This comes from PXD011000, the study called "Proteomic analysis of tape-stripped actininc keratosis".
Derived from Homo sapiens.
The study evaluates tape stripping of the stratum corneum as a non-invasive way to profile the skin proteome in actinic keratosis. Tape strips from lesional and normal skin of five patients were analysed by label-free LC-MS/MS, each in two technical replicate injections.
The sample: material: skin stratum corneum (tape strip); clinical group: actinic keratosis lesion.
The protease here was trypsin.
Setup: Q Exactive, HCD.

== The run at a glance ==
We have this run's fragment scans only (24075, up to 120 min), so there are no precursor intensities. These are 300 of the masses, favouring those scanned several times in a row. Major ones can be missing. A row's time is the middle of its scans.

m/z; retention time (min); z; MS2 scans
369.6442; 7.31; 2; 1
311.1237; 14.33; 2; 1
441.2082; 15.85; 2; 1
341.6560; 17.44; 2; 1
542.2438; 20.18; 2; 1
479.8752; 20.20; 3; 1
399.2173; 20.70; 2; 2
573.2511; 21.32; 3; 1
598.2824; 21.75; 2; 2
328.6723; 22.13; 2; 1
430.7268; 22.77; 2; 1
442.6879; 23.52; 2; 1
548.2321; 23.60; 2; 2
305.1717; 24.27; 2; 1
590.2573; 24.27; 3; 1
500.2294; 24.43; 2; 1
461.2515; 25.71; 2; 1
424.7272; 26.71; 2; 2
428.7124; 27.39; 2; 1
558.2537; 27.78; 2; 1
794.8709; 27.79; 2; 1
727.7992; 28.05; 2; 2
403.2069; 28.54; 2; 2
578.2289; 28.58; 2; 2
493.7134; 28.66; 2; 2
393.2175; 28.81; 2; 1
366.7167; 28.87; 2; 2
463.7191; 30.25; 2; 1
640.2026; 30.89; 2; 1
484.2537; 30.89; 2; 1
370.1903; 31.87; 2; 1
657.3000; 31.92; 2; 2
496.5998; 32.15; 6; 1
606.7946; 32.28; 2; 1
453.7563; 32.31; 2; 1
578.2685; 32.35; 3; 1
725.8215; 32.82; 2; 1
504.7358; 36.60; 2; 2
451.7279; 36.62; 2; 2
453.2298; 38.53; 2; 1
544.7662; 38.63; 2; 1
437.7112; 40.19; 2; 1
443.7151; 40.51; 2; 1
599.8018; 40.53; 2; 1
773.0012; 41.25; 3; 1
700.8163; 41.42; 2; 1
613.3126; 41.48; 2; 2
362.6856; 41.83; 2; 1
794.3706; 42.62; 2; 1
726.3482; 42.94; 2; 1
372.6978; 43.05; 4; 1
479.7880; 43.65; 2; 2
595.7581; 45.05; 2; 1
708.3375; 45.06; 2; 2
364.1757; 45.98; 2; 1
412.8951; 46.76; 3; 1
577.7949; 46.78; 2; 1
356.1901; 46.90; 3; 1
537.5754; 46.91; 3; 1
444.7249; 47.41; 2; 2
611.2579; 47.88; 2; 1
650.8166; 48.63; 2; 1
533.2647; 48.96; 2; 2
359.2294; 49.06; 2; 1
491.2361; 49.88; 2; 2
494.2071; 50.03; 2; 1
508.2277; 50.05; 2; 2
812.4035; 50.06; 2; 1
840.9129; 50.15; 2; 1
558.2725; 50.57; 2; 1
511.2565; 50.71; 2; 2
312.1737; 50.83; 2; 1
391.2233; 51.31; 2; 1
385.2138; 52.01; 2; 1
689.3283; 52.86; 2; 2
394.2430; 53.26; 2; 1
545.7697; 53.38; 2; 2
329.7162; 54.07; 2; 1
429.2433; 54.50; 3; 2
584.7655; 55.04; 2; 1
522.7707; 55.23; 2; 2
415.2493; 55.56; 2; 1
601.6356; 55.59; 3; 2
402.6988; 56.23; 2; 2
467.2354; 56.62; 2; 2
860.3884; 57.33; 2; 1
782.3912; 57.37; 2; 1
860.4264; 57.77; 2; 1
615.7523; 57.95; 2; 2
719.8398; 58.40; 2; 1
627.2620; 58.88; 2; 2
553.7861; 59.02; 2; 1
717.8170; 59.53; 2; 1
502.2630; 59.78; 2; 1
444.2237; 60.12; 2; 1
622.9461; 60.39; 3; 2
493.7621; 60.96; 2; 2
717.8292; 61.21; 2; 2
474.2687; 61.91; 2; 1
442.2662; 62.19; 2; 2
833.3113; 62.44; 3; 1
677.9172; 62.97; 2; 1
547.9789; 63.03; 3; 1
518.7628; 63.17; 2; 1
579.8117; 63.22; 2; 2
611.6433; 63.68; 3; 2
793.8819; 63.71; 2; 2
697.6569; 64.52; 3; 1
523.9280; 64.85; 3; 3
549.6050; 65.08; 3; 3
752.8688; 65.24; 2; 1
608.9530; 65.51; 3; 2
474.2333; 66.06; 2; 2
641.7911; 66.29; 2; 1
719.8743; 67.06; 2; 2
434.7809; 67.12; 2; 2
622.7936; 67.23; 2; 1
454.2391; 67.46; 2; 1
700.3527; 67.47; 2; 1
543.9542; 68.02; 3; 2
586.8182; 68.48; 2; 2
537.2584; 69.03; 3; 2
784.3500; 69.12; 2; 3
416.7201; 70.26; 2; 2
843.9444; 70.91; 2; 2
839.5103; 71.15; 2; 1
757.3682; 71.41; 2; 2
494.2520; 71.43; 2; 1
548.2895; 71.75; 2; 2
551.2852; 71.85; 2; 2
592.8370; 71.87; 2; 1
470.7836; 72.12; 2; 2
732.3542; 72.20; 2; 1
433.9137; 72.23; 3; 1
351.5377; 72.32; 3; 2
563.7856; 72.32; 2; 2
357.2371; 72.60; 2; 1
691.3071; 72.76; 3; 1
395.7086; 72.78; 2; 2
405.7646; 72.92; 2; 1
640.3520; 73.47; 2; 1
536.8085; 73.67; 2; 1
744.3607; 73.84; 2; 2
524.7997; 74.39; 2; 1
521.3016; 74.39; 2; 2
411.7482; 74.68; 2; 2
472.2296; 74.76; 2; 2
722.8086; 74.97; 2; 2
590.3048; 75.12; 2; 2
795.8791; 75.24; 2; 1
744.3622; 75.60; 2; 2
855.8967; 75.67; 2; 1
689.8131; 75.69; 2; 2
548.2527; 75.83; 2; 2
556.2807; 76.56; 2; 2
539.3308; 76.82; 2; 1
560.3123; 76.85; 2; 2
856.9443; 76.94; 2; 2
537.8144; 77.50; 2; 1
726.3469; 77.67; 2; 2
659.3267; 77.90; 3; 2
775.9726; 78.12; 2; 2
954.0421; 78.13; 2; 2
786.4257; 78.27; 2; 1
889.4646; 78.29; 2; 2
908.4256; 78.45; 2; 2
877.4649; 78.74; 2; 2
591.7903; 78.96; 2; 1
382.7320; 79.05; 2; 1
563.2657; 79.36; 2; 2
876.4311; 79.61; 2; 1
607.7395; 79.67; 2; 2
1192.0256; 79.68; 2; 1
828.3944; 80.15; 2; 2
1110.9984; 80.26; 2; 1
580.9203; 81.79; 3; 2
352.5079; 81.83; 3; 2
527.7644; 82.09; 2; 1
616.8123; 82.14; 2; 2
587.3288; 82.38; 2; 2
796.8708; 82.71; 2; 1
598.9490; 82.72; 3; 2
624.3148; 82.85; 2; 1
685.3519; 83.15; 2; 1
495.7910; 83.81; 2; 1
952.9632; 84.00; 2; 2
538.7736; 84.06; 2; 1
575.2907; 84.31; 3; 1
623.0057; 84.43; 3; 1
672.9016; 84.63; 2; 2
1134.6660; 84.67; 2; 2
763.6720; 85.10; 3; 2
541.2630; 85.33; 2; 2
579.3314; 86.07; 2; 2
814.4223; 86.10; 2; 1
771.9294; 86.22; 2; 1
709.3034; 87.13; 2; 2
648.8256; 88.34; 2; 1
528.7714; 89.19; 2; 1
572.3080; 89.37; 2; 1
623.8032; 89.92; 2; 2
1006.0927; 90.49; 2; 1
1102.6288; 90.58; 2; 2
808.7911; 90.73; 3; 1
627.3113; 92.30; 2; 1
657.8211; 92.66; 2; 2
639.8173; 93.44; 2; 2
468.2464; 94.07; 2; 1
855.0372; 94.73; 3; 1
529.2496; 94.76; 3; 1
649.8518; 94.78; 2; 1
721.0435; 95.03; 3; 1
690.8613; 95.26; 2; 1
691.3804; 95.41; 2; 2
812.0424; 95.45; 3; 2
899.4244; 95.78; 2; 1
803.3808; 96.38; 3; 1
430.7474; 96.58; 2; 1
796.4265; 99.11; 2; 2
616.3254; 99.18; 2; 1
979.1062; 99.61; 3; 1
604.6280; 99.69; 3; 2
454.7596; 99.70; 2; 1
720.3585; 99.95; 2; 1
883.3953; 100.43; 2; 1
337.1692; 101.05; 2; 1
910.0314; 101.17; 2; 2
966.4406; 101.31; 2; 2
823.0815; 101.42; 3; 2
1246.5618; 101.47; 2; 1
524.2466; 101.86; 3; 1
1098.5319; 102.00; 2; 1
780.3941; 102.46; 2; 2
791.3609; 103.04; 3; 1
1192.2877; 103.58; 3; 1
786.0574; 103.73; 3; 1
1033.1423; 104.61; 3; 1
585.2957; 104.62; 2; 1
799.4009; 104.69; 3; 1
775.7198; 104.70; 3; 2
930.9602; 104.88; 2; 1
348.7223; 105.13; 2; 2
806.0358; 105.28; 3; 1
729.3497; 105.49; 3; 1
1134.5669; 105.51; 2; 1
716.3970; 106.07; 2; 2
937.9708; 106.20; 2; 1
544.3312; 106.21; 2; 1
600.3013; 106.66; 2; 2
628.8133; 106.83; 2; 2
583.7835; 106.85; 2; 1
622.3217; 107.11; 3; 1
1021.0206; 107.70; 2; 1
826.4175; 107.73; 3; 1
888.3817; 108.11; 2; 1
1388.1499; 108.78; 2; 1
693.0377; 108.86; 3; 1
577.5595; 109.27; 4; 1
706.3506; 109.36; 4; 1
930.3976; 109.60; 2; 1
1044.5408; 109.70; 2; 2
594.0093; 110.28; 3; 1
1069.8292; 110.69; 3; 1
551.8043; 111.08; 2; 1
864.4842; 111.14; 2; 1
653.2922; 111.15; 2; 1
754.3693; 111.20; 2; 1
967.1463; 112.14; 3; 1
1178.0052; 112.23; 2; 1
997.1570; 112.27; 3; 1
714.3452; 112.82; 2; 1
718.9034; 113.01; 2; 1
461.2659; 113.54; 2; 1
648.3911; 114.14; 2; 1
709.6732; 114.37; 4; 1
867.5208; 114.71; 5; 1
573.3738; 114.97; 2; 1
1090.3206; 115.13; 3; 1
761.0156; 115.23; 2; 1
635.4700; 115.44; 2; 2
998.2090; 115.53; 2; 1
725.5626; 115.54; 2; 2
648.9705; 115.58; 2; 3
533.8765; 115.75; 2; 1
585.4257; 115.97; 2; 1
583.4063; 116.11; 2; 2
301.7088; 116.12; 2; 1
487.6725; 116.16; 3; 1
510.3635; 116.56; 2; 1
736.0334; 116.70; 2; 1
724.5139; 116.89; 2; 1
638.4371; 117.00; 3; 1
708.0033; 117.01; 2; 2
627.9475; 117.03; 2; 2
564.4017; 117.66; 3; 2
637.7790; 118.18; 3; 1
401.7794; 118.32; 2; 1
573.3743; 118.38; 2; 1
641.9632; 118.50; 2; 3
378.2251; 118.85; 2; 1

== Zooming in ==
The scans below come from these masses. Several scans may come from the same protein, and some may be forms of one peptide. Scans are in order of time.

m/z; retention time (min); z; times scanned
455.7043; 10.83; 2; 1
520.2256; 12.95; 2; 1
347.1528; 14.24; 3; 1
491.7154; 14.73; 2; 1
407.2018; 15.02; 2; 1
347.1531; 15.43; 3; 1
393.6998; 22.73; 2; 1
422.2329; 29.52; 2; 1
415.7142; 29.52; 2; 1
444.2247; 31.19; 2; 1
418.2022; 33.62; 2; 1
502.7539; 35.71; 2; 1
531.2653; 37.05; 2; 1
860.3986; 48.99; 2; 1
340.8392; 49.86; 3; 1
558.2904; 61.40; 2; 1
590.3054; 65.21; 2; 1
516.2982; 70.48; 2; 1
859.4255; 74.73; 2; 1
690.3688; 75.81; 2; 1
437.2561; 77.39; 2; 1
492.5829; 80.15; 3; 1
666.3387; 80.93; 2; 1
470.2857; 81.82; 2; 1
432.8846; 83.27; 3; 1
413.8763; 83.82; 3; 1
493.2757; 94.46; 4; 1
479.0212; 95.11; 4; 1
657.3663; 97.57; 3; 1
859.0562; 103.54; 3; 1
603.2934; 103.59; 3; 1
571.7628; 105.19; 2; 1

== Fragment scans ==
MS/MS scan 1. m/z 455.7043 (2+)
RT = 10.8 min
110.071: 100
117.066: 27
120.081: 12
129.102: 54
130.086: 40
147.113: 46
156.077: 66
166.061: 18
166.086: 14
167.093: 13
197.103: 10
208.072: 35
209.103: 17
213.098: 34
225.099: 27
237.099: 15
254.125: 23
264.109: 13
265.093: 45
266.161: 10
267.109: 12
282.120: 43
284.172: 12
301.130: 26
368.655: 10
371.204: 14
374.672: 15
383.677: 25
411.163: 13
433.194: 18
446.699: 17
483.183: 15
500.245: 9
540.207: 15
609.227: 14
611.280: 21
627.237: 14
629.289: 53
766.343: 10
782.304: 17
Top hit: (+57.02)-SHEESHK, probability 90%
Annotated peaks: 147.113 y1, 284.172 y2, 371.204 y3, 500.245 y4, 629.289 y5, 766.343 y6, 383.677 y6++, 282.120 b2, 411.163 b3, 540.207 b4, 627.237 b5, 129.102 y1-H2O, 130.086 y1-NH3, 266.161 y2-H2O, 611.280 y5-H2O, 374.672 y6-H2O++, 264.109 b2-H2O, 609.227 b5-H2O, 117.066 a1, 254.125 a2, 446.699 precursor-H2O++, 197.103 internal SH-CO, 225.099 internal SH, 267.109 internal HE, 483.183 internal HEES, 110.071 H immonium

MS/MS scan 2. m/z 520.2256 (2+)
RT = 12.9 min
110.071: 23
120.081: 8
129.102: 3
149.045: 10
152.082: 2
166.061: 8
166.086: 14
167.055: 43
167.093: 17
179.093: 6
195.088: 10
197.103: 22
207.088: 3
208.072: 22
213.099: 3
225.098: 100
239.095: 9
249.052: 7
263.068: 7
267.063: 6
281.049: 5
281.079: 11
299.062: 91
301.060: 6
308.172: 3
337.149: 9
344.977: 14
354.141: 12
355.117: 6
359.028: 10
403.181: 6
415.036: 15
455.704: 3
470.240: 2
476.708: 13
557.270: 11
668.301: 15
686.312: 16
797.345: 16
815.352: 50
Top hit: SHEESH(+57.02)KE, probability 60%; or SHEESHKE(+57.02), probability 10%; or none of these, probability 30%
Annotated peaks for the leading candidate: 470.240 y3, 557.270 y4, 686.312 y5, 815.352 y6, 476.708 y7++, 225.098 b2, 354.141 b3, 668.301 y5-H2O, 797.345 y6-H2O, 207.088 b2-H2O, 197.103 a2, 110.071 H immonium

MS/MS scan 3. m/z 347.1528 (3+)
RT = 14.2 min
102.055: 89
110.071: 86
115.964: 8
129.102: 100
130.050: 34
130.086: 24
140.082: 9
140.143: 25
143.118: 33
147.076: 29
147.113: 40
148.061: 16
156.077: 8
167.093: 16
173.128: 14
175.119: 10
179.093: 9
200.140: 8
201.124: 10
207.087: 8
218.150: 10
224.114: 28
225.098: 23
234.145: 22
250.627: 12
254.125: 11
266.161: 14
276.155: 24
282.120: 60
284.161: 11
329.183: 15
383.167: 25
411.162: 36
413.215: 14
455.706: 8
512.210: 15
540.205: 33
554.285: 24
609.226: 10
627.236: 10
Against scan 1, the neutral mass is about 129.04 Da heavier. The peaks in common include scan 1's b2, b3, b4 and b5. Moved by the same mass: that scan's y1 to 276.155 (y2 here), y2 to 413.215 (y3 here).
Top hit: (+57.02)-SHEESHKE, probability 60%; or SH(+57.02)EESHKE, probability 10%; or none of these, probability 30%
Annotated peaks for the leading candidate: 148.061 y1, 276.155 y2, 413.215 y3, 250.627 y4++, 282.120 b2, 411.162 b3, 540.205 b4, 627.236 b5, 130.050 y1-H2O, 609.226 b5-H2O, 254.125 a2, 383.167 a3, 512.210 a4, 102.055 E immonium, 110.071 H immonium

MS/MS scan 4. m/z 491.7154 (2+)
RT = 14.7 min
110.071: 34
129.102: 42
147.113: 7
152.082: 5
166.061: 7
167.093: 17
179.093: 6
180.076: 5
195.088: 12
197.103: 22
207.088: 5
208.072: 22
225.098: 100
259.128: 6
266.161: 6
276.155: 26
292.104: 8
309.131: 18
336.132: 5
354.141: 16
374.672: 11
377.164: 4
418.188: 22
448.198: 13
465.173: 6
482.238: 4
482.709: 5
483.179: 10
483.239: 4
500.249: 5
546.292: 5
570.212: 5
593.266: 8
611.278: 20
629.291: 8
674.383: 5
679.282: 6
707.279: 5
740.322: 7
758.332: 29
Top hit: SHEESHKE, probability 99%
Annotated peaks: 276.155 y2, 500.249 y4, 629.291 y5, 758.332 y6, 448.198 y7++, 225.098 b2, 354.141 b3, 483.179 b4, 570.212 b5, 707.279 b6, 418.188 b7++, 259.128 y2-NH3, 482.238 y4-H2O, 611.278 y5-H2O, 740.322 y6-H2O, 207.088 b2-H2O, 336.132 b3-H2O, 465.173 b4-H2O, 197.103 a2, 679.282 a6, 482.709 precursor-H2O++, 266.161 internal HK, 110.071 H immonium

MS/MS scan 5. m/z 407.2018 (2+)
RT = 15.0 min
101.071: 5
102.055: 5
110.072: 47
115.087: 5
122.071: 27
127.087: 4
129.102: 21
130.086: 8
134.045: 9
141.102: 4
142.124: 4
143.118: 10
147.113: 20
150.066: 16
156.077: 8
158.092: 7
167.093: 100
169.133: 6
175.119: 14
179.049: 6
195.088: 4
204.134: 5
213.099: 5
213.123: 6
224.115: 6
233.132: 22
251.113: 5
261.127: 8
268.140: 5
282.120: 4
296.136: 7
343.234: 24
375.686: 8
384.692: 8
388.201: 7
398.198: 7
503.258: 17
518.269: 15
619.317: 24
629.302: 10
Top hit: H(+57.02)TNASAR, probability 45%; or (+57.02)-HTNASAR, probability 35%; or none of these, probability 20%
Annotated peaks for the leading candidate: 175.119 y1, 518.269 y5, 619.317 y6, 296.136 b2, 158.092 y1-NH3, 167.093 a1, 268.140 a2, 398.198 precursor-H2O++, 110.072 H immonium

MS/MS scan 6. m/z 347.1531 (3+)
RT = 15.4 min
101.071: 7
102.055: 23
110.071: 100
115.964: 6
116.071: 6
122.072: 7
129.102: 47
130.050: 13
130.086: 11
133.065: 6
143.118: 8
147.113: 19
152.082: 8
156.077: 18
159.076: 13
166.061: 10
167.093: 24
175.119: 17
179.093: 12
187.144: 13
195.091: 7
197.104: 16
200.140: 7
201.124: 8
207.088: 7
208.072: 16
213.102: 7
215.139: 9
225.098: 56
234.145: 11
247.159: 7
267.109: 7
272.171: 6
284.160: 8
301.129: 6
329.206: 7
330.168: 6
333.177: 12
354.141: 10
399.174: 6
Top hit: unknown

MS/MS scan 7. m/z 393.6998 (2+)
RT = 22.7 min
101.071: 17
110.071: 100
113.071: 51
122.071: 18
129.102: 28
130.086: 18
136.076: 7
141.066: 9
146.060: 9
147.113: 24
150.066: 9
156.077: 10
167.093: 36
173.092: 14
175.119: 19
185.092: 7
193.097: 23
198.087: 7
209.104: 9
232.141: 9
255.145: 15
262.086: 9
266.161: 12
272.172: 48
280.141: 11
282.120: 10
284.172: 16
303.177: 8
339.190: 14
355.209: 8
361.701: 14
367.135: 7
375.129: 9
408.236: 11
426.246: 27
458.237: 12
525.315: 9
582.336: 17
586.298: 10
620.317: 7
Top hit: (+57.02)-M(+15.99)GVAAHK, probability 90%
Annotated peaks: 147.113 y1, 284.172 y2, 355.209 y3, 426.246 y4, 525.315 y5, 582.336 y6, 262.086 b2, 129.102 y1-H2O, 130.086 y1-NH3, 266.161 y2-H2O, 408.236 y4-H2O, 198.087 b2-CH4SO, 361.701 precursor-CH4SO++, 280.141 internal AAH, 110.071 H immonium

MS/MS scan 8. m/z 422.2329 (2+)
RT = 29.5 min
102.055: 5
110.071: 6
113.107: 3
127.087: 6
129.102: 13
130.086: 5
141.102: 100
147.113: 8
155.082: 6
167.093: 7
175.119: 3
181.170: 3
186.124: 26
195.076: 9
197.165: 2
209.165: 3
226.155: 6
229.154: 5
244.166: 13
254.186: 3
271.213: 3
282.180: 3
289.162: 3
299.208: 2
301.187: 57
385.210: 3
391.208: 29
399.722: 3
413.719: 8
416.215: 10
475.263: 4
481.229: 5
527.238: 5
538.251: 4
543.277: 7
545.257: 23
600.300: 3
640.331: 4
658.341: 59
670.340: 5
Top hit: (+57.02)-KLEDGPK, probability 85%; or none of these, probability 15%
Annotated peaks: 147.113 y1, 244.166 y2, 301.187 y3, 416.215 y4, 545.257 y5, 658.341 y6, 186.124 b1, 299.208 b2, 543.277 b4, 600.300 b5, 129.102 y1-H2O, 130.086 y1-NH3, 226.155 y2-H2O, 640.331 y6-H2O, 282.180 b2-NH3, 271.213 a2, 413.719 precursor-NH3++, 127.087 internal GP-CO, 155.082 internal GP, 102.055 E immonium

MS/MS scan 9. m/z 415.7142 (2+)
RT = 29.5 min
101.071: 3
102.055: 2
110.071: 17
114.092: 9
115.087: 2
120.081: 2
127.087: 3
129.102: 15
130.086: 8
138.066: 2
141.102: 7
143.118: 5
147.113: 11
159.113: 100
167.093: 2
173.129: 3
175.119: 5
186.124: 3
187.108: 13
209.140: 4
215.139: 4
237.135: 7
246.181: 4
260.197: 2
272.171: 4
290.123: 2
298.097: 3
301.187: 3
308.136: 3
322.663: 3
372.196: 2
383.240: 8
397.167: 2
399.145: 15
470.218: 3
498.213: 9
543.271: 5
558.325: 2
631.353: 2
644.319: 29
Top hit: SVTC(+57.02)HVK, probability 99%
Annotated peaks: 147.113 y1, 246.181 y2, 383.240 y3, 543.271 y4, 644.319 y5, 322.663 y5++, 372.196 y6++, 187.108 b2, 129.102 y1-H2O, 130.086 y1-NH3, 159.113 a2, 209.140 internal HV-CO, 237.135 internal HV, 298.097 internal C(+57.02)H, 397.167 internal C(+57.02)HV, 399.145 internal TC(+57.02)H, 498.213 internal VTC(+57.02)H, 110.071 H immonium

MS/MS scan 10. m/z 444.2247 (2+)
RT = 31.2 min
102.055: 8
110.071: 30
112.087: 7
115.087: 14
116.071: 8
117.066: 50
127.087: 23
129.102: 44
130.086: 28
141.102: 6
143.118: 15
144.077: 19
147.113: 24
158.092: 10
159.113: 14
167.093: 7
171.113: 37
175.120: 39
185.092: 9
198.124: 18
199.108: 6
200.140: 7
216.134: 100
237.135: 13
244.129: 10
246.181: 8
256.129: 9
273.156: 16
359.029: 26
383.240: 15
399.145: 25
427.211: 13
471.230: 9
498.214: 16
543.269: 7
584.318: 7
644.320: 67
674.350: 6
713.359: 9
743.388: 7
Relative to scan 9, the neutral mass is about 57.02 Da heavier. Recurring here: that scan's y1, y2, y3, y4 and y5. Shifted by that mass: that scan's b2 to 244.129.
Top hit: (+57.02)-SVTC(+57.02)HVK, probability 85%; or none of these, probability 15%
Annotated peaks: 147.113 y1, 246.181 y2, 383.240 y3, 543.269 y4, 644.320 y5, 743.388 y6, 244.129 b2, 129.102 y1-H2O, 130.086 y1-NH3, 117.066 a1, 216.134 a2, 237.135 internal HV, 399.145 internal TC(+57.02)H, 498.214 internal VTC(+57.02)H, 110.071 H immonium

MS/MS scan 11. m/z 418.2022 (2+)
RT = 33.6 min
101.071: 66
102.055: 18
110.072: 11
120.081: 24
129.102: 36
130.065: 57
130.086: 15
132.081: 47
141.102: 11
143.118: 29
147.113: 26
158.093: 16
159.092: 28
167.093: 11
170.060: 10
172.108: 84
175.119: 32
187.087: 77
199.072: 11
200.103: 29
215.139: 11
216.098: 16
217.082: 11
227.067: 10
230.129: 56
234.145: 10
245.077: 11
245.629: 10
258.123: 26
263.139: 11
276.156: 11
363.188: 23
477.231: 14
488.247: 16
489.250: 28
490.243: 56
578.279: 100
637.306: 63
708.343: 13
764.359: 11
Top hit: AWTNSEK, probability 99%
Annotated peaks: 147.113 y1, 276.156 y2, 363.188 y3, 477.231 y4, 578.279 y5, 764.359 y6, 258.123 b2, 129.102 y1-H2O, 130.086 y1-NH3, 230.129 a2, 102.055 E immonium, 159.092 W immonium

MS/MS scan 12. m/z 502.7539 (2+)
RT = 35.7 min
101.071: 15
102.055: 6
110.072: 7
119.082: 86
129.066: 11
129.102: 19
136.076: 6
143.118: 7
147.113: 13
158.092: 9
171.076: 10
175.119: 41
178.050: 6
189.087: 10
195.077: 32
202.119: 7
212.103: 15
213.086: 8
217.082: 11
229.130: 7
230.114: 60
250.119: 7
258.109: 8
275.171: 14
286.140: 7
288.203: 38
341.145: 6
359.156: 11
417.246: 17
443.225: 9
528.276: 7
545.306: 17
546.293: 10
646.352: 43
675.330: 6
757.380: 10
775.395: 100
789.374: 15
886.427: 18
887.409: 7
Top hit: TQETQEIR, probability 99%
Annotated peaks: 175.119 y1, 288.203 y2, 417.246 y3, 545.306 y4, 646.352 y5, 775.395 y6, 230.114 b2, 359.156 b3, 158.092 y1-NH3, 528.276 y4-NH3, 757.380 y6-H2O, 886.427 y7-NH3, 443.225 y7-H2O++, 212.103 b2-H2O, 213.086 b2-NH3, 341.145 b3-H2O, 202.119 a2, 258.109 internal QE, 101.071 Q immonium, 102.055 E immonium

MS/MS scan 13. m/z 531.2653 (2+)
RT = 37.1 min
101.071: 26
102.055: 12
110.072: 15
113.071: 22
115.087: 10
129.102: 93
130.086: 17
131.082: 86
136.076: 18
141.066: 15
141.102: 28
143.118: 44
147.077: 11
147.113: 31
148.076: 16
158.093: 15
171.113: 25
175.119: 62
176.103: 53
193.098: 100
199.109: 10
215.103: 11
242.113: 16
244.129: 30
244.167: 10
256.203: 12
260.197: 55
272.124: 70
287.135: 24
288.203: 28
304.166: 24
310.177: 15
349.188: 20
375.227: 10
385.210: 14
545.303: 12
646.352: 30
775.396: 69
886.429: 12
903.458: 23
Compared with scan 12, this peptide measures about 57.02 Da heavier. Shared peaks include scan 12's y1, y2, y4, y5 and y6. Shifted by that mass: that scan's b2 to 287.135.
Top hit: (+57.02)-TQETQEIR, probability 85%; or none of these, probability 15%
Annotated peaks: 175.119 y1, 288.203 y2, 545.303 y4, 646.352 y5, 775.396 y6, 903.458 y7, 287.135 b2, 158.093 y1-NH3, 886.429 y7-NH3, 131.082 a1, 101.071 Q immonium, 102.055 E immonium

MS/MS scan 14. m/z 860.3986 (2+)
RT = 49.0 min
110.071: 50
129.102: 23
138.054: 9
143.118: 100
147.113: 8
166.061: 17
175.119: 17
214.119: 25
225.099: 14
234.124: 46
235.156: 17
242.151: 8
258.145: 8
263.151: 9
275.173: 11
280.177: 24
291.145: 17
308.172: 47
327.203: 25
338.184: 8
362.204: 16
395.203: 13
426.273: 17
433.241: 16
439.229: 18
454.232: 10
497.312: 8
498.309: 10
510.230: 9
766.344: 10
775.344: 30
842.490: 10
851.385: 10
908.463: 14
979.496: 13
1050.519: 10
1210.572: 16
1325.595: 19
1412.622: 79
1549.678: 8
Top hit: (+57.02)-IHSDC(+57.02)AANQQVTYR, probability 80%; or none of these, probability 20%
Annotated peaks: 175.119 y1, 338.184 y2, 439.229 y3, 908.463 y7, 979.496 y8, 1210.572 y10, 1325.595 y11, 1412.622 y12, 1549.678 y13, 775.344 y13++, 308.172 b2, 395.203 b3, 510.230 b4, 766.344 y13-H2O++, 143.118 a1, 280.177 a2, 851.385 precursor-H2O++, 225.099 internal HS, 110.071 H immonium

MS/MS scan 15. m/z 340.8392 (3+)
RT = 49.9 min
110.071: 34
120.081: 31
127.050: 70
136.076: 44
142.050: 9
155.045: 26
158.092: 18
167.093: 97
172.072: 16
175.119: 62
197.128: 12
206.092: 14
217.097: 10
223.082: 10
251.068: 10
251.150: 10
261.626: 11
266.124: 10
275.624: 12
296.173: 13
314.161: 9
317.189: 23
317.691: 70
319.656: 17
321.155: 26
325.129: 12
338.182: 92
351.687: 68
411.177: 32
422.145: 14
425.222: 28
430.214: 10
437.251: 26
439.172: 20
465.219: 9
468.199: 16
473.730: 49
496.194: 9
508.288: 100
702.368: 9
Top hit: GNFH(+57.02)AVYR, probability 90%
Annotated peaks: 175.119 y1, 338.182 y2, 437.251 y3, 508.288 y4, 702.368 y5, 351.687 y5++, 425.222 y6++, 172.072 b2, 158.092 y1-NH3, 321.155 y2-NH3, 473.730 y7-NH3++, 155.045 b2-NH3, 496.194 b4-NH3, 266.124 internal H(+57.02)A, 110.071 H immonium, 120.081 F immonium, 136.076 Y immonium

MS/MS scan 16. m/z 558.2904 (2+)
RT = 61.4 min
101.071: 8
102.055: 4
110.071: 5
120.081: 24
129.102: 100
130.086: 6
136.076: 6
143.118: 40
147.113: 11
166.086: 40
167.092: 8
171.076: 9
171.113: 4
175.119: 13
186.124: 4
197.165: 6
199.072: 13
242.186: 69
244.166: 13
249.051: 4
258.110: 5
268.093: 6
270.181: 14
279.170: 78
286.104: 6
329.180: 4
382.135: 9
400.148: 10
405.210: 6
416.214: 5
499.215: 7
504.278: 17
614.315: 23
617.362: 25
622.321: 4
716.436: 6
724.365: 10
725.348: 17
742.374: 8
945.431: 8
Top hit: (+26.02)-DGSNVIVTER, probability 85%; or none of these, probability 15%
Annotated peaks: 175.119 y1, 405.210 y3, 504.278 y4, 617.362 y5, 716.436 y6, 199.072 b2, 286.104 b3, 400.148 b4, 499.215 b5, 268.093 b3-H2O, 382.135 b4-H2O, 171.076 a2, 258.110 a3, 102.055 E immonium

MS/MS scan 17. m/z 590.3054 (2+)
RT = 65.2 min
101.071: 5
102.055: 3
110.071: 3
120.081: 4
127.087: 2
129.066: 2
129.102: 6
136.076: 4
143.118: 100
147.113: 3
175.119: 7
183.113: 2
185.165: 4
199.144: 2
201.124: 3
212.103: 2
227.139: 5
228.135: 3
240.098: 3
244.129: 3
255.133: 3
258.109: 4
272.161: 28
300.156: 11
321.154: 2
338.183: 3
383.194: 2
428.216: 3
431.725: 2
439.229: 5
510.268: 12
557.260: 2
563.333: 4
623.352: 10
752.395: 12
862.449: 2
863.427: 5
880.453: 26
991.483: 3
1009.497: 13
Top hit: (+57.02)-LEQEIATYR, probability 85%; or none of these, probability 15%
Annotated peaks: 175.119 y1, 338.183 y2, 439.229 y3, 510.268 y4, 623.352 y5, 752.395 y6, 880.453 y7, 1009.497 y8, 300.156 b2, 428.216 b3, 557.260 b4, 321.154 y2-NH3, 862.449 y7-H2O, 863.427 y7-NH3, 431.725 y7-H2O++, 991.483 y8-H2O, 143.118 a1, 272.161 a2, 240.098 internal EQ-H2O, 258.109 internal EQ, 101.071 Q immonium, 102.055 E immonium, 136.076 Y immonium

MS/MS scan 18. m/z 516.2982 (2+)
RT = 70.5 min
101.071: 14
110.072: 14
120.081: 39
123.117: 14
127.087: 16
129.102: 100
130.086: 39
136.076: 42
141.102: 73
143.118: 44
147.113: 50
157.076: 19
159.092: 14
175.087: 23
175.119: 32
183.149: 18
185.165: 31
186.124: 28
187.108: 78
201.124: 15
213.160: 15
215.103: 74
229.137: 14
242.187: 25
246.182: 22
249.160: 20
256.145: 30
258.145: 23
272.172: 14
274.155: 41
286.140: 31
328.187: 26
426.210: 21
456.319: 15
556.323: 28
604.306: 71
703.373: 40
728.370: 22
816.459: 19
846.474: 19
Top hit: (+57.02)-KQDFPLVK, probability 85%; or none of these, probability 15%
Annotated peaks: 147.113 y1, 246.182 y2, 456.319 y4, 846.474 y7, 186.124 b1, 129.102 y1-H2O, 130.086 y1-NH3, 101.071 Q immonium, 120.081 F immonium

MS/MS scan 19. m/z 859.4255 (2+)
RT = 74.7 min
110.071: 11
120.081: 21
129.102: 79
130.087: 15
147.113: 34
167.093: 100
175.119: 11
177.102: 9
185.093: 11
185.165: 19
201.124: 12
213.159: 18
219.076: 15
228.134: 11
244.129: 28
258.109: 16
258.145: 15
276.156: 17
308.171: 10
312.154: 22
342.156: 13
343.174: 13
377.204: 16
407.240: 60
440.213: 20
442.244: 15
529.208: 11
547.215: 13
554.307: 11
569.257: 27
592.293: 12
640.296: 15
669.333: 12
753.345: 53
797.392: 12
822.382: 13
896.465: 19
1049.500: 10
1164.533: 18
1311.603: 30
Top hit: VLH(+57.02)FDQVTENTTEK, probability 90%
Annotated peaks: 147.113 y1, 276.156 y2, 377.204 y3, 592.293 y5, 822.382 y7, 1049.500 y9, 1164.533 y10, 1311.603 y11, 753.345 y12++, 213.159 b2, 407.240 b3, 554.307 b4, 669.333 b5, 797.392 b6, 896.465 b7, 129.102 y1-H2O, 130.087 y1-NH3, 258.145 y2-H2O, 185.165 a2, 201.124 internal VT, 228.134 internal QV, 308.171 internal LH(+57.02), 342.156 internal H(+57.02)F, 110.071 H immonium, 120.081 F immonium

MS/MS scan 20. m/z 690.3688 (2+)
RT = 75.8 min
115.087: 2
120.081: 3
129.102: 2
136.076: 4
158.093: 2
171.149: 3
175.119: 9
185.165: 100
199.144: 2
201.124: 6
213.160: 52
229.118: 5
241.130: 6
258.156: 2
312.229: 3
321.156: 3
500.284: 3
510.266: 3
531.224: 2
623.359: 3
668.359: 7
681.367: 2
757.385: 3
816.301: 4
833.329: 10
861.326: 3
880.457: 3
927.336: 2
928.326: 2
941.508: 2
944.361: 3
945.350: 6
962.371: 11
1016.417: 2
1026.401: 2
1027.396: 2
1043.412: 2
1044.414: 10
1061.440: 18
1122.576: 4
Compared with scan 17, this peptide measures about 200.13 Da heavier. Shared peaks include scan 17's y1, y4, y5 and y7. Shifted by that mass: scan 17's b2 to 500.284 (b4 here), b4 to 757.385 (b6 here).
Top hit: TRLEQEIATYR, probability 99%
Annotated peaks: 175.119 y1, 510.266 y4, 623.359 y5, 880.457 y7, 1122.576 y9, 258.156 b2, 500.284 b4, 757.385 b6, 941.508 b8, 158.093 y1-NH3, 321.156 y2-NH3, 241.130 b2-NH3, 681.367 precursor-H2O++, 136.076 Y immonium

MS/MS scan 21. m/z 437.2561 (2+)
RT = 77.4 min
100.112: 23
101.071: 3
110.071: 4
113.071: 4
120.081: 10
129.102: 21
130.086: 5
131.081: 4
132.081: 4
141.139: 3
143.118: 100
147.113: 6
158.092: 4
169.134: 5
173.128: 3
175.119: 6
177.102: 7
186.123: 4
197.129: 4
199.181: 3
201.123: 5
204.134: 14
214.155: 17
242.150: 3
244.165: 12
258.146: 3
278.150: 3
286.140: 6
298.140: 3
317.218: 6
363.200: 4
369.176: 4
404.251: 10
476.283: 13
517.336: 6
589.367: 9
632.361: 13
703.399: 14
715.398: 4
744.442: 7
Top hit: (+57.02)-LADISLGK, probability 85%; or none of these, probability 15%
Annotated peaks: 147.113 y1, 204.134 y2, 317.218 y3, 404.251 y4, 517.336 y5, 632.361 y6, 703.399 y7, 242.150 b2, 129.102 y1-H2O, 130.086 y1-NH3, 186.123 y2-H2O, 143.118 a1, 214.155 a2, 173.128 internal IS-CO, 201.123 internal IS, 258.146 internal SLG

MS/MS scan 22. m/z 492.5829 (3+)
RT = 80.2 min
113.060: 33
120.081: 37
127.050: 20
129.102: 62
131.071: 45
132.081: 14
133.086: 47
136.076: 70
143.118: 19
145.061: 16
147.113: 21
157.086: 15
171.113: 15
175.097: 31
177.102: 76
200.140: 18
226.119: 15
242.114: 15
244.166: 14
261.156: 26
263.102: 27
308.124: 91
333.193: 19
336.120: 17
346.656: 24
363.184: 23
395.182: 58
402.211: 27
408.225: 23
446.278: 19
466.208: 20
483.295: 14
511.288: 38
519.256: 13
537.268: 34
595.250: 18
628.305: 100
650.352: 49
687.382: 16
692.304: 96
Top hit: (+57.02)-FKIPGSPPESM(+15.99)GR, probability 70%; or none of these, probability 30%
Annotated peaks: 466.208 y4, 595.250 y5, 692.304 y6, 346.656 y6++, 395.182 y7++, 333.193 b2, 446.278 b3, 687.382 b6, 402.211 y4-CH4SO, 628.305 y6-CH4SO, 363.184 y7-CH4SO++, 177.102 a1, 242.114 internal PGS, 120.081 F immonium

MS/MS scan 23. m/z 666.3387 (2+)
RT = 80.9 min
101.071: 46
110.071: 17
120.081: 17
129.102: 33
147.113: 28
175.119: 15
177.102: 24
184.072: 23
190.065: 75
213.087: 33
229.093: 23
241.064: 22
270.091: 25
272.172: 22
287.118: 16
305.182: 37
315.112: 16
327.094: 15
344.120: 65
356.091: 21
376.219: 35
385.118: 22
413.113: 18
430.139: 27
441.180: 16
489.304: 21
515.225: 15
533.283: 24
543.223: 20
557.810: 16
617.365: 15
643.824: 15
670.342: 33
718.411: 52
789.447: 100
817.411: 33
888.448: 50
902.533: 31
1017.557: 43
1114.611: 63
Top hit: (+57.02)-C(+57.02)PDIATQLAGTK, probability 90%
Annotated peaks: 147.113 y1, 305.182 y3, 376.219 y4, 489.304 y5, 617.365 y6, 718.411 y7, 789.447 y8, 902.533 y9, 1017.557 y10, 1114.611 y11, 557.810 y11++, 315.112 b2, 430.139 b3, 543.223 b4, 129.102 y1-H2O, 190.065 a1, 287.118 a2, 515.225 a4, 213.087 internal PD, 101.071 Q immonium

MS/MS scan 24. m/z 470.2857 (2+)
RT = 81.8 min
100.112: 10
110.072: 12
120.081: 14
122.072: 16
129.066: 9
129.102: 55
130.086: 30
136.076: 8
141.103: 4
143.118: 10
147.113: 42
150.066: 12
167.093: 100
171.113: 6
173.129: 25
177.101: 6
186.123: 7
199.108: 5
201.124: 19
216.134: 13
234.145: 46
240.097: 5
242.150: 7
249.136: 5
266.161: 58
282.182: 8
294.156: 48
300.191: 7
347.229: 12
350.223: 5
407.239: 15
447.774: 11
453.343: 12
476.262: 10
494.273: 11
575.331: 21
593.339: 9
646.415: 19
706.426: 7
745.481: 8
Top hit: (+57.02)-HVLSVLSK, probability 60%; or H(+57.02)VLSVLSK, probability 30%
Annotated peaks for the leading candidate: 147.113 y1, 234.145 y2, 347.229 y3, 646.415 y6, 745.481 y7, 294.156 b2, 407.239 b3, 494.273 b4, 593.339 b5, 706.426 b6, 129.102 y1-H2O, 130.086 y1-NH3, 216.134 y2-H2O, 476.262 b4-H2O, 575.331 b5-H2O, 167.093 a1, 266.161 a2, 173.129 internal LS-CO, 201.124 internal LS, 282.182 internal VLS-H2O, 300.191 internal VLS, 110.072 H immonium

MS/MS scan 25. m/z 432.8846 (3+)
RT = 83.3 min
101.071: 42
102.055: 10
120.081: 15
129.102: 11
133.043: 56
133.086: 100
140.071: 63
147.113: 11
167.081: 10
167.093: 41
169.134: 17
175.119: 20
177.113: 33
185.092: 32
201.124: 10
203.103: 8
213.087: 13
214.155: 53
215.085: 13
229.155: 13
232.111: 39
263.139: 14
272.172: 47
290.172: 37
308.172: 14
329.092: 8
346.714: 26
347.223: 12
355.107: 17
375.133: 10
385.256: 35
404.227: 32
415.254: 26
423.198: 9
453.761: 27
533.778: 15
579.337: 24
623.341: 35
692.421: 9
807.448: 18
Top hit: ETC(+57.02)VDLH(+57.02)LPR, probability 90%
Annotated peaks: 175.119 y1, 272.172 y2, 385.256 y3, 579.337 y4, 290.172 y4++, 692.421 y5, 346.714 y5++, 807.448 y6, 404.227 y6++, 453.761 y7++, 533.778 y8++, 213.087 b2-H2O, 102.055 a1, 203.103 a2, 375.133 internal C(+57.02)VD, 423.198 internal DLH(+57.02), 133.043 C(cam) immonium

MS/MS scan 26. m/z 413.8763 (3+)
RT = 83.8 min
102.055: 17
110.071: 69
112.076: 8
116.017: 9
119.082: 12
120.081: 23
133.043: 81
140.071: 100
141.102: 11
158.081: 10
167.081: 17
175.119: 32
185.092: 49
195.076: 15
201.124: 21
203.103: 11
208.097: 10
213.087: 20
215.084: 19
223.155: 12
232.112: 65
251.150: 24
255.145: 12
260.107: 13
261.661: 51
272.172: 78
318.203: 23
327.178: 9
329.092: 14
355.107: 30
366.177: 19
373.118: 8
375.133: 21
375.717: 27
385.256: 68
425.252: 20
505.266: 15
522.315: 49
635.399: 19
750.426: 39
Relative to scan 25, the neutral mass is about 57.02 Da lighter. Shared peaks include scan 25's y1, y2 and y3. Moved by the same mass, divided by the ion's charge: that scan's y4 to 522.315, y4++ to 261.661, y5 to 635.399, y5++ to 318.203, y6 to 750.426.
Top hit: ETC(+57.02)VDLHLPR, probability 99%
Annotated peaks: 175.119 y1, 272.172 y2, 385.256 y3, 522.315 y4, 261.661 y4++, 635.399 y5, 318.203 y5++, 750.426 y6, 375.717 y6++, 425.252 y7++, 505.266 y8++, 255.145 y2-NH3, 213.087 b2-H2O, 373.118 b3-H2O, 102.055 a1, 203.103 a2, 223.155 internal LH-CO, 232.112 internal C(+57.02)V-CO, 251.150 internal LH, 260.107 internal C(+57.02)V, 366.177 internal DLH, 375.133 internal C(+57.02)VD, 110.071 H immonium, 133.043 C(cam) immonium

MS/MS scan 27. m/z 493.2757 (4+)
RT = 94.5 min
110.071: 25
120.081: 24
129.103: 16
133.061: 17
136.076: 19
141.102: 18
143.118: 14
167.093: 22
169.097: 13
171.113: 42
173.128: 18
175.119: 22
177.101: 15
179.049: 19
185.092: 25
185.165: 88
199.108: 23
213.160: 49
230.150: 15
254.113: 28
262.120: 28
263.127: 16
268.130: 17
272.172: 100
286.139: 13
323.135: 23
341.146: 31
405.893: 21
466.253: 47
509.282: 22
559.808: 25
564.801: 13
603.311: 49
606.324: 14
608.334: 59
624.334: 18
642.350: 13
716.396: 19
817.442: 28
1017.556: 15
Top hit: VIAPSSSLPTSLTIHH(+57.02)PR, probability 70%; or none of these, probability 30%
Annotated peaks: 175.119 y1, 272.172 y2, 466.253 y3, 603.311 y4, 716.396 y5, 817.442 y6, 1017.556 y8, 509.282 y8++, 559.808 y9++, 608.334 y10++, 405.893 y10+++, 213.160 b2, 642.350 b7, 185.165 a2, 141.102 internal AP-CO, 169.097 internal AP, 171.113 internal PT-CO, 185.092 internal PS, 199.108 internal PT, 268.130 internal PTS-H2O, 286.139 internal PTS, 110.071 H immonium

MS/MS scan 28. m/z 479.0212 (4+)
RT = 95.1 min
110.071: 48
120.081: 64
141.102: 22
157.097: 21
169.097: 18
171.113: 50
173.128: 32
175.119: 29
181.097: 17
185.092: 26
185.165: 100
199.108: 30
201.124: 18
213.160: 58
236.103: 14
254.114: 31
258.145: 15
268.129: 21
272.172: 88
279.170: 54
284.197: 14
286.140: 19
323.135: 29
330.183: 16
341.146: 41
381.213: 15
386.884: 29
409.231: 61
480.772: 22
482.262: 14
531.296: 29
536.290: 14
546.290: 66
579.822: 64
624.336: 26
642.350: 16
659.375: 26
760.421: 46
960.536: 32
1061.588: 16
Top hit: VIAPSSSLPTSLTIHHPR, probability 99%
Annotated peaks: 175.119 y1, 272.172 y2, 409.231 y3, 546.290 y4, 659.375 y5, 760.421 y6, 960.536 y8, 480.772 y8++, 1061.588 y9, 531.296 y9++, 579.822 y10++, 386.884 y10+++, 213.160 b2, 284.197 b3, 642.350 b7, 624.336 b7-H2O, 185.165 a2, 141.102 internal AP-CO, 157.097 internal PS-CO, 169.097 internal AP, 171.113 internal PT-CO, 173.128 internal SL-CO, 181.097 internal PT-H2O, 185.092 internal PS, 199.108 internal PT, 201.124 internal SL, 268.129 internal PTS-H2O, 286.140 internal PTS, 110.071 H immonium

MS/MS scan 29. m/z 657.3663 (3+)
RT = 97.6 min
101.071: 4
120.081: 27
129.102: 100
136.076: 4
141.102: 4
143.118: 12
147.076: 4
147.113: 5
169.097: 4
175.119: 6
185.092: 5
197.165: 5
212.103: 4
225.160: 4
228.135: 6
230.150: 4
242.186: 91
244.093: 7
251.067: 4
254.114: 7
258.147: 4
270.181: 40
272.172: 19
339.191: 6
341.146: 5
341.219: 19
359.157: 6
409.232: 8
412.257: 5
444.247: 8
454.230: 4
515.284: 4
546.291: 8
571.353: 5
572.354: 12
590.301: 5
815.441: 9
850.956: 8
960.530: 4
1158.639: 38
Top hit: (+57.02)-VIAPSSSLPTSLTIHHPR, probability 35%; or none of these, probability 65%
Annotated peaks: 175.119 y1, 272.172 y2, 409.232 y3, 546.291 y4, 960.530 y8, 1158.639 y10, 815.441 y15++, 850.956 y16++, 270.181 b2, 341.219 b3, 129.102 a1, 242.186 a2, 141.102 internal AP-CO, 169.097 internal AP, 185.092 internal PS, 359.157 internal PSSS

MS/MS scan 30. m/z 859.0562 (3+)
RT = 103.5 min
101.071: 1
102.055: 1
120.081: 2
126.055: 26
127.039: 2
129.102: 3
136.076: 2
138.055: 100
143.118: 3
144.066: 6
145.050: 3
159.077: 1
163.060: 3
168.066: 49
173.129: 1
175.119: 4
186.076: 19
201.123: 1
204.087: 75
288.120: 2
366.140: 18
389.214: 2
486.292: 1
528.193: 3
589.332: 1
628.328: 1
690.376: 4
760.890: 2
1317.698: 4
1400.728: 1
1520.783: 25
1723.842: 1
Top hit: TGEIN(+1257.45)ITSIVDR, probability 90%
Annotated peaks: 175.119 y1, 389.214 y3, 589.332 y5, 690.376 y6, 159.077 b2, 288.120 b3, 628.328 b6, 138.055 HexNAc fragment, 144.066 HexNAc fragment, 168.066 HexNAc-2H2O, 186.076 HexNAc-H2O, 204.087 HexNAc, 366.140 HexHexNAc, 528.193 Hex2HexNAc, 760.890 Y1++, 1317.698 Y0, 1520.783 Y1, 173.129 internal SI-CO, 201.123 internal SI, 102.055 E immonium

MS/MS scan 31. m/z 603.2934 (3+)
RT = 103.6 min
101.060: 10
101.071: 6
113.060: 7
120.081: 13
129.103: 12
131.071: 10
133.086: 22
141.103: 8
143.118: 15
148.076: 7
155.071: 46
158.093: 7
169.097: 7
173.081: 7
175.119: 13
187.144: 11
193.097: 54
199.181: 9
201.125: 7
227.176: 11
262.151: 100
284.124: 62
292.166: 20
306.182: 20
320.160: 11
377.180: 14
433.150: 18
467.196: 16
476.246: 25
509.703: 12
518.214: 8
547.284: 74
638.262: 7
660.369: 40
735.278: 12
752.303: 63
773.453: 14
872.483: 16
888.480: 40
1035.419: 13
Top hit: (+57.02)-YVM(+15.99)GNNPADLLAVDSR, probability 70%; or none of these, probability 30%
Annotated peaks: 175.119 y1, 262.151 y2, 377.180 y3, 476.246 y4, 547.284 y5, 660.369 y6, 773.453 y7, 888.480 y8, 320.160 b2, 467.196 b3, 638.262 b5, 752.303 b6, 1035.419 b9, 158.093 y1-NH3, 735.278 b6-NH3, 193.097 a1, 292.166 a2, 141.103 internal PA-CO, 169.097 internal PA, 199.181 internal LL-CO, 227.176 internal LL, 284.124 internal PAD, 433.150 internal M(+15.99)GNN

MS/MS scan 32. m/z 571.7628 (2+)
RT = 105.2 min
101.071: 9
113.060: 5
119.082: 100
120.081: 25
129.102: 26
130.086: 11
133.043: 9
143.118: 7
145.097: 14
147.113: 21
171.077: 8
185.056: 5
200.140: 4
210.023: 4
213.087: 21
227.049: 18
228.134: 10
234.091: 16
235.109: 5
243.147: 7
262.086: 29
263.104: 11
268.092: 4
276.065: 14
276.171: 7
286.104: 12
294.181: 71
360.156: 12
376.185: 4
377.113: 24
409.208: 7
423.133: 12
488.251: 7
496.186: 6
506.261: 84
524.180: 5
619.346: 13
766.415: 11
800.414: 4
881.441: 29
Top hit: TC(+57.02)DFLPDFK, probability 99%
Annotated peaks: 147.113 y1, 294.181 y2, 409.208 y3, 506.261 y4, 619.346 y5, 766.415 y6, 881.441 y7, 262.086 b2, 377.113 b3, 524.180 b4, 129.102 y1-H2O, 130.086 y1-NH3, 276.171 y2-H2O, 488.251 y4-H2O, 234.091 a2, 496.186 a4, 213.087 internal PD, 235.109 internal DF-CO, 263.104 internal DF, 276.065 internal C(+57.02)D, 360.156 internal PDF, 376.185 internal DFL, 423.133 internal C(+57.02)DF, 120.081 F immonium, 133.043 C(cam) immonium

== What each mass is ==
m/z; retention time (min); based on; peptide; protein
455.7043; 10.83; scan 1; (+57.02)-SHEESHK; S100A8
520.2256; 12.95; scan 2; SHEESH(+57.02)KE (uncertain); S100A8, if the peptide is right
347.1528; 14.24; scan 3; (+57.02)-SHEESHKE (uncertain); S100A8, if the peptide is right
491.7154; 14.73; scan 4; SHEESHKE; S100A8
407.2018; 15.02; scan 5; H(+57.02)TNASAR (only a guess); ARPC2, if the peptide is right
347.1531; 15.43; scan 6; unknown; -
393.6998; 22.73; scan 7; (+57.02)-M(+15.99)GVAAHK; S100A8
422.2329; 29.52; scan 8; (+57.02)-KLEDGPK; EEF1A1 (or a close relative)
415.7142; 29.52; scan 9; SVTC(+57.02)HVK; IGHA1 (or a close relative)
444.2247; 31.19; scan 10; (+57.02)-SVTC(+57.02)HVK; IGHA1 (or a close relative)
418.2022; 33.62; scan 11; AWTNSEK; SERPINB8
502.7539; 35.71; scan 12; TQETQEIR; KRT78 (or a close relative)
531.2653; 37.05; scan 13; (+57.02)-TQETQEIR; KRT78 (or a close relative)
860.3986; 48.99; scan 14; (+57.02)-IHSDC(+57.02)AANQQVTYR (uncertain); DSG1, if the peptide is right
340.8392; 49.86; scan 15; GNFH(+57.02)AVYR; S100A8
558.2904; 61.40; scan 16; (+26.02)-DGSNVIVTER; DSG1
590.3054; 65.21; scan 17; (+57.02)-LEQEIATYR; KRT14 (or a close relative)
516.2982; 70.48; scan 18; (+57.02)-KQDFPLVK; ATP6V1E1
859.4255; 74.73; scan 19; VLH(+57.02)FDQVTENTTEK; SERPINB4
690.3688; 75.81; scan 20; TRLEQEIATYR; KRT14 (or a close relative)
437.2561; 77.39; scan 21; (+57.02)-LADISLGK; DSG1
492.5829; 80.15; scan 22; (+57.02)-FKIPGSPPESM(+15.99)GR (uncertain); GDI2, if the peptide is right
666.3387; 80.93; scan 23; (+57.02)-C(+57.02)PDIATQLAGTK; GSS
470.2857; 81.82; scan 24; (+57.02)-HVLSVLSK (site uncertain); GSS
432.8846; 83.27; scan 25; ETC(+57.02)VDLH(+57.02)LPR; SERPINB4
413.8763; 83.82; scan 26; ETC(+57.02)VDLHLPR; SERPINB4
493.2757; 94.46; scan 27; VIAPSSSLPTSLTIHH(+57.02)PR (uncertain); DSG1, if the peptide is right
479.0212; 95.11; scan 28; VIAPSSSLPTSLTIHHPR; DSG1
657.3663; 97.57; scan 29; (+57.02)-VIAPSSSLPTSLTIHHPR (only a guess); DSG1, if the peptide is right
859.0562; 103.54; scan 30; TGEIN(+1257.45)ITSIVDR; DSG1
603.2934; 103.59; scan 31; (+57.02)-YVM(+15.99)GNNPADLLAVDSR (uncertain); DSG1, if the peptide is right
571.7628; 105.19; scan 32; TC(+57.02)DFLPDFK; SERPINB8

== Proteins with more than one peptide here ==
- Scans 1, 4, 7 and 15: 4 peptides of Protein S100-A8 (S100A8, P05109). These scans cover residues 24-31, 78-84 and 86-93 of its 93 residues. Scans 2 and 3 may belong here too.
- Scans 11 and 32: 2 peptides of Serpin B8 (SERPINB8, P50452). These scans cover residues 97-105 and 252-258 of its 374 residues.
- Scans 16, 21, 28 and 30: 4 peptides of Desmoglein-1 (DSG1, Q02413). These scans cover residues 106-117, 758-765 and 888-915 of its 1049 residues. Scans 14, 27, 29 and 31 may belong here too.
- Scans 17 and 20: 2 peptides of Keratin, type I cytoskeletal 14 (KRT14, P02533). These scans cover residues 406-416 of its 472 residues. Each could also come from a close relative.
- Scans 19, 25 and 26: 2 peptides of Serpin B4 (SERPINB4, P48594). These scans cover residues 56-69 and 277-286 of its 390 residues.
- Scans 23 and 24: 2 peptides of Glutathione synthetase (GSS, P48637). These scans cover residues 165-172 and 294-305 of its 474 residues.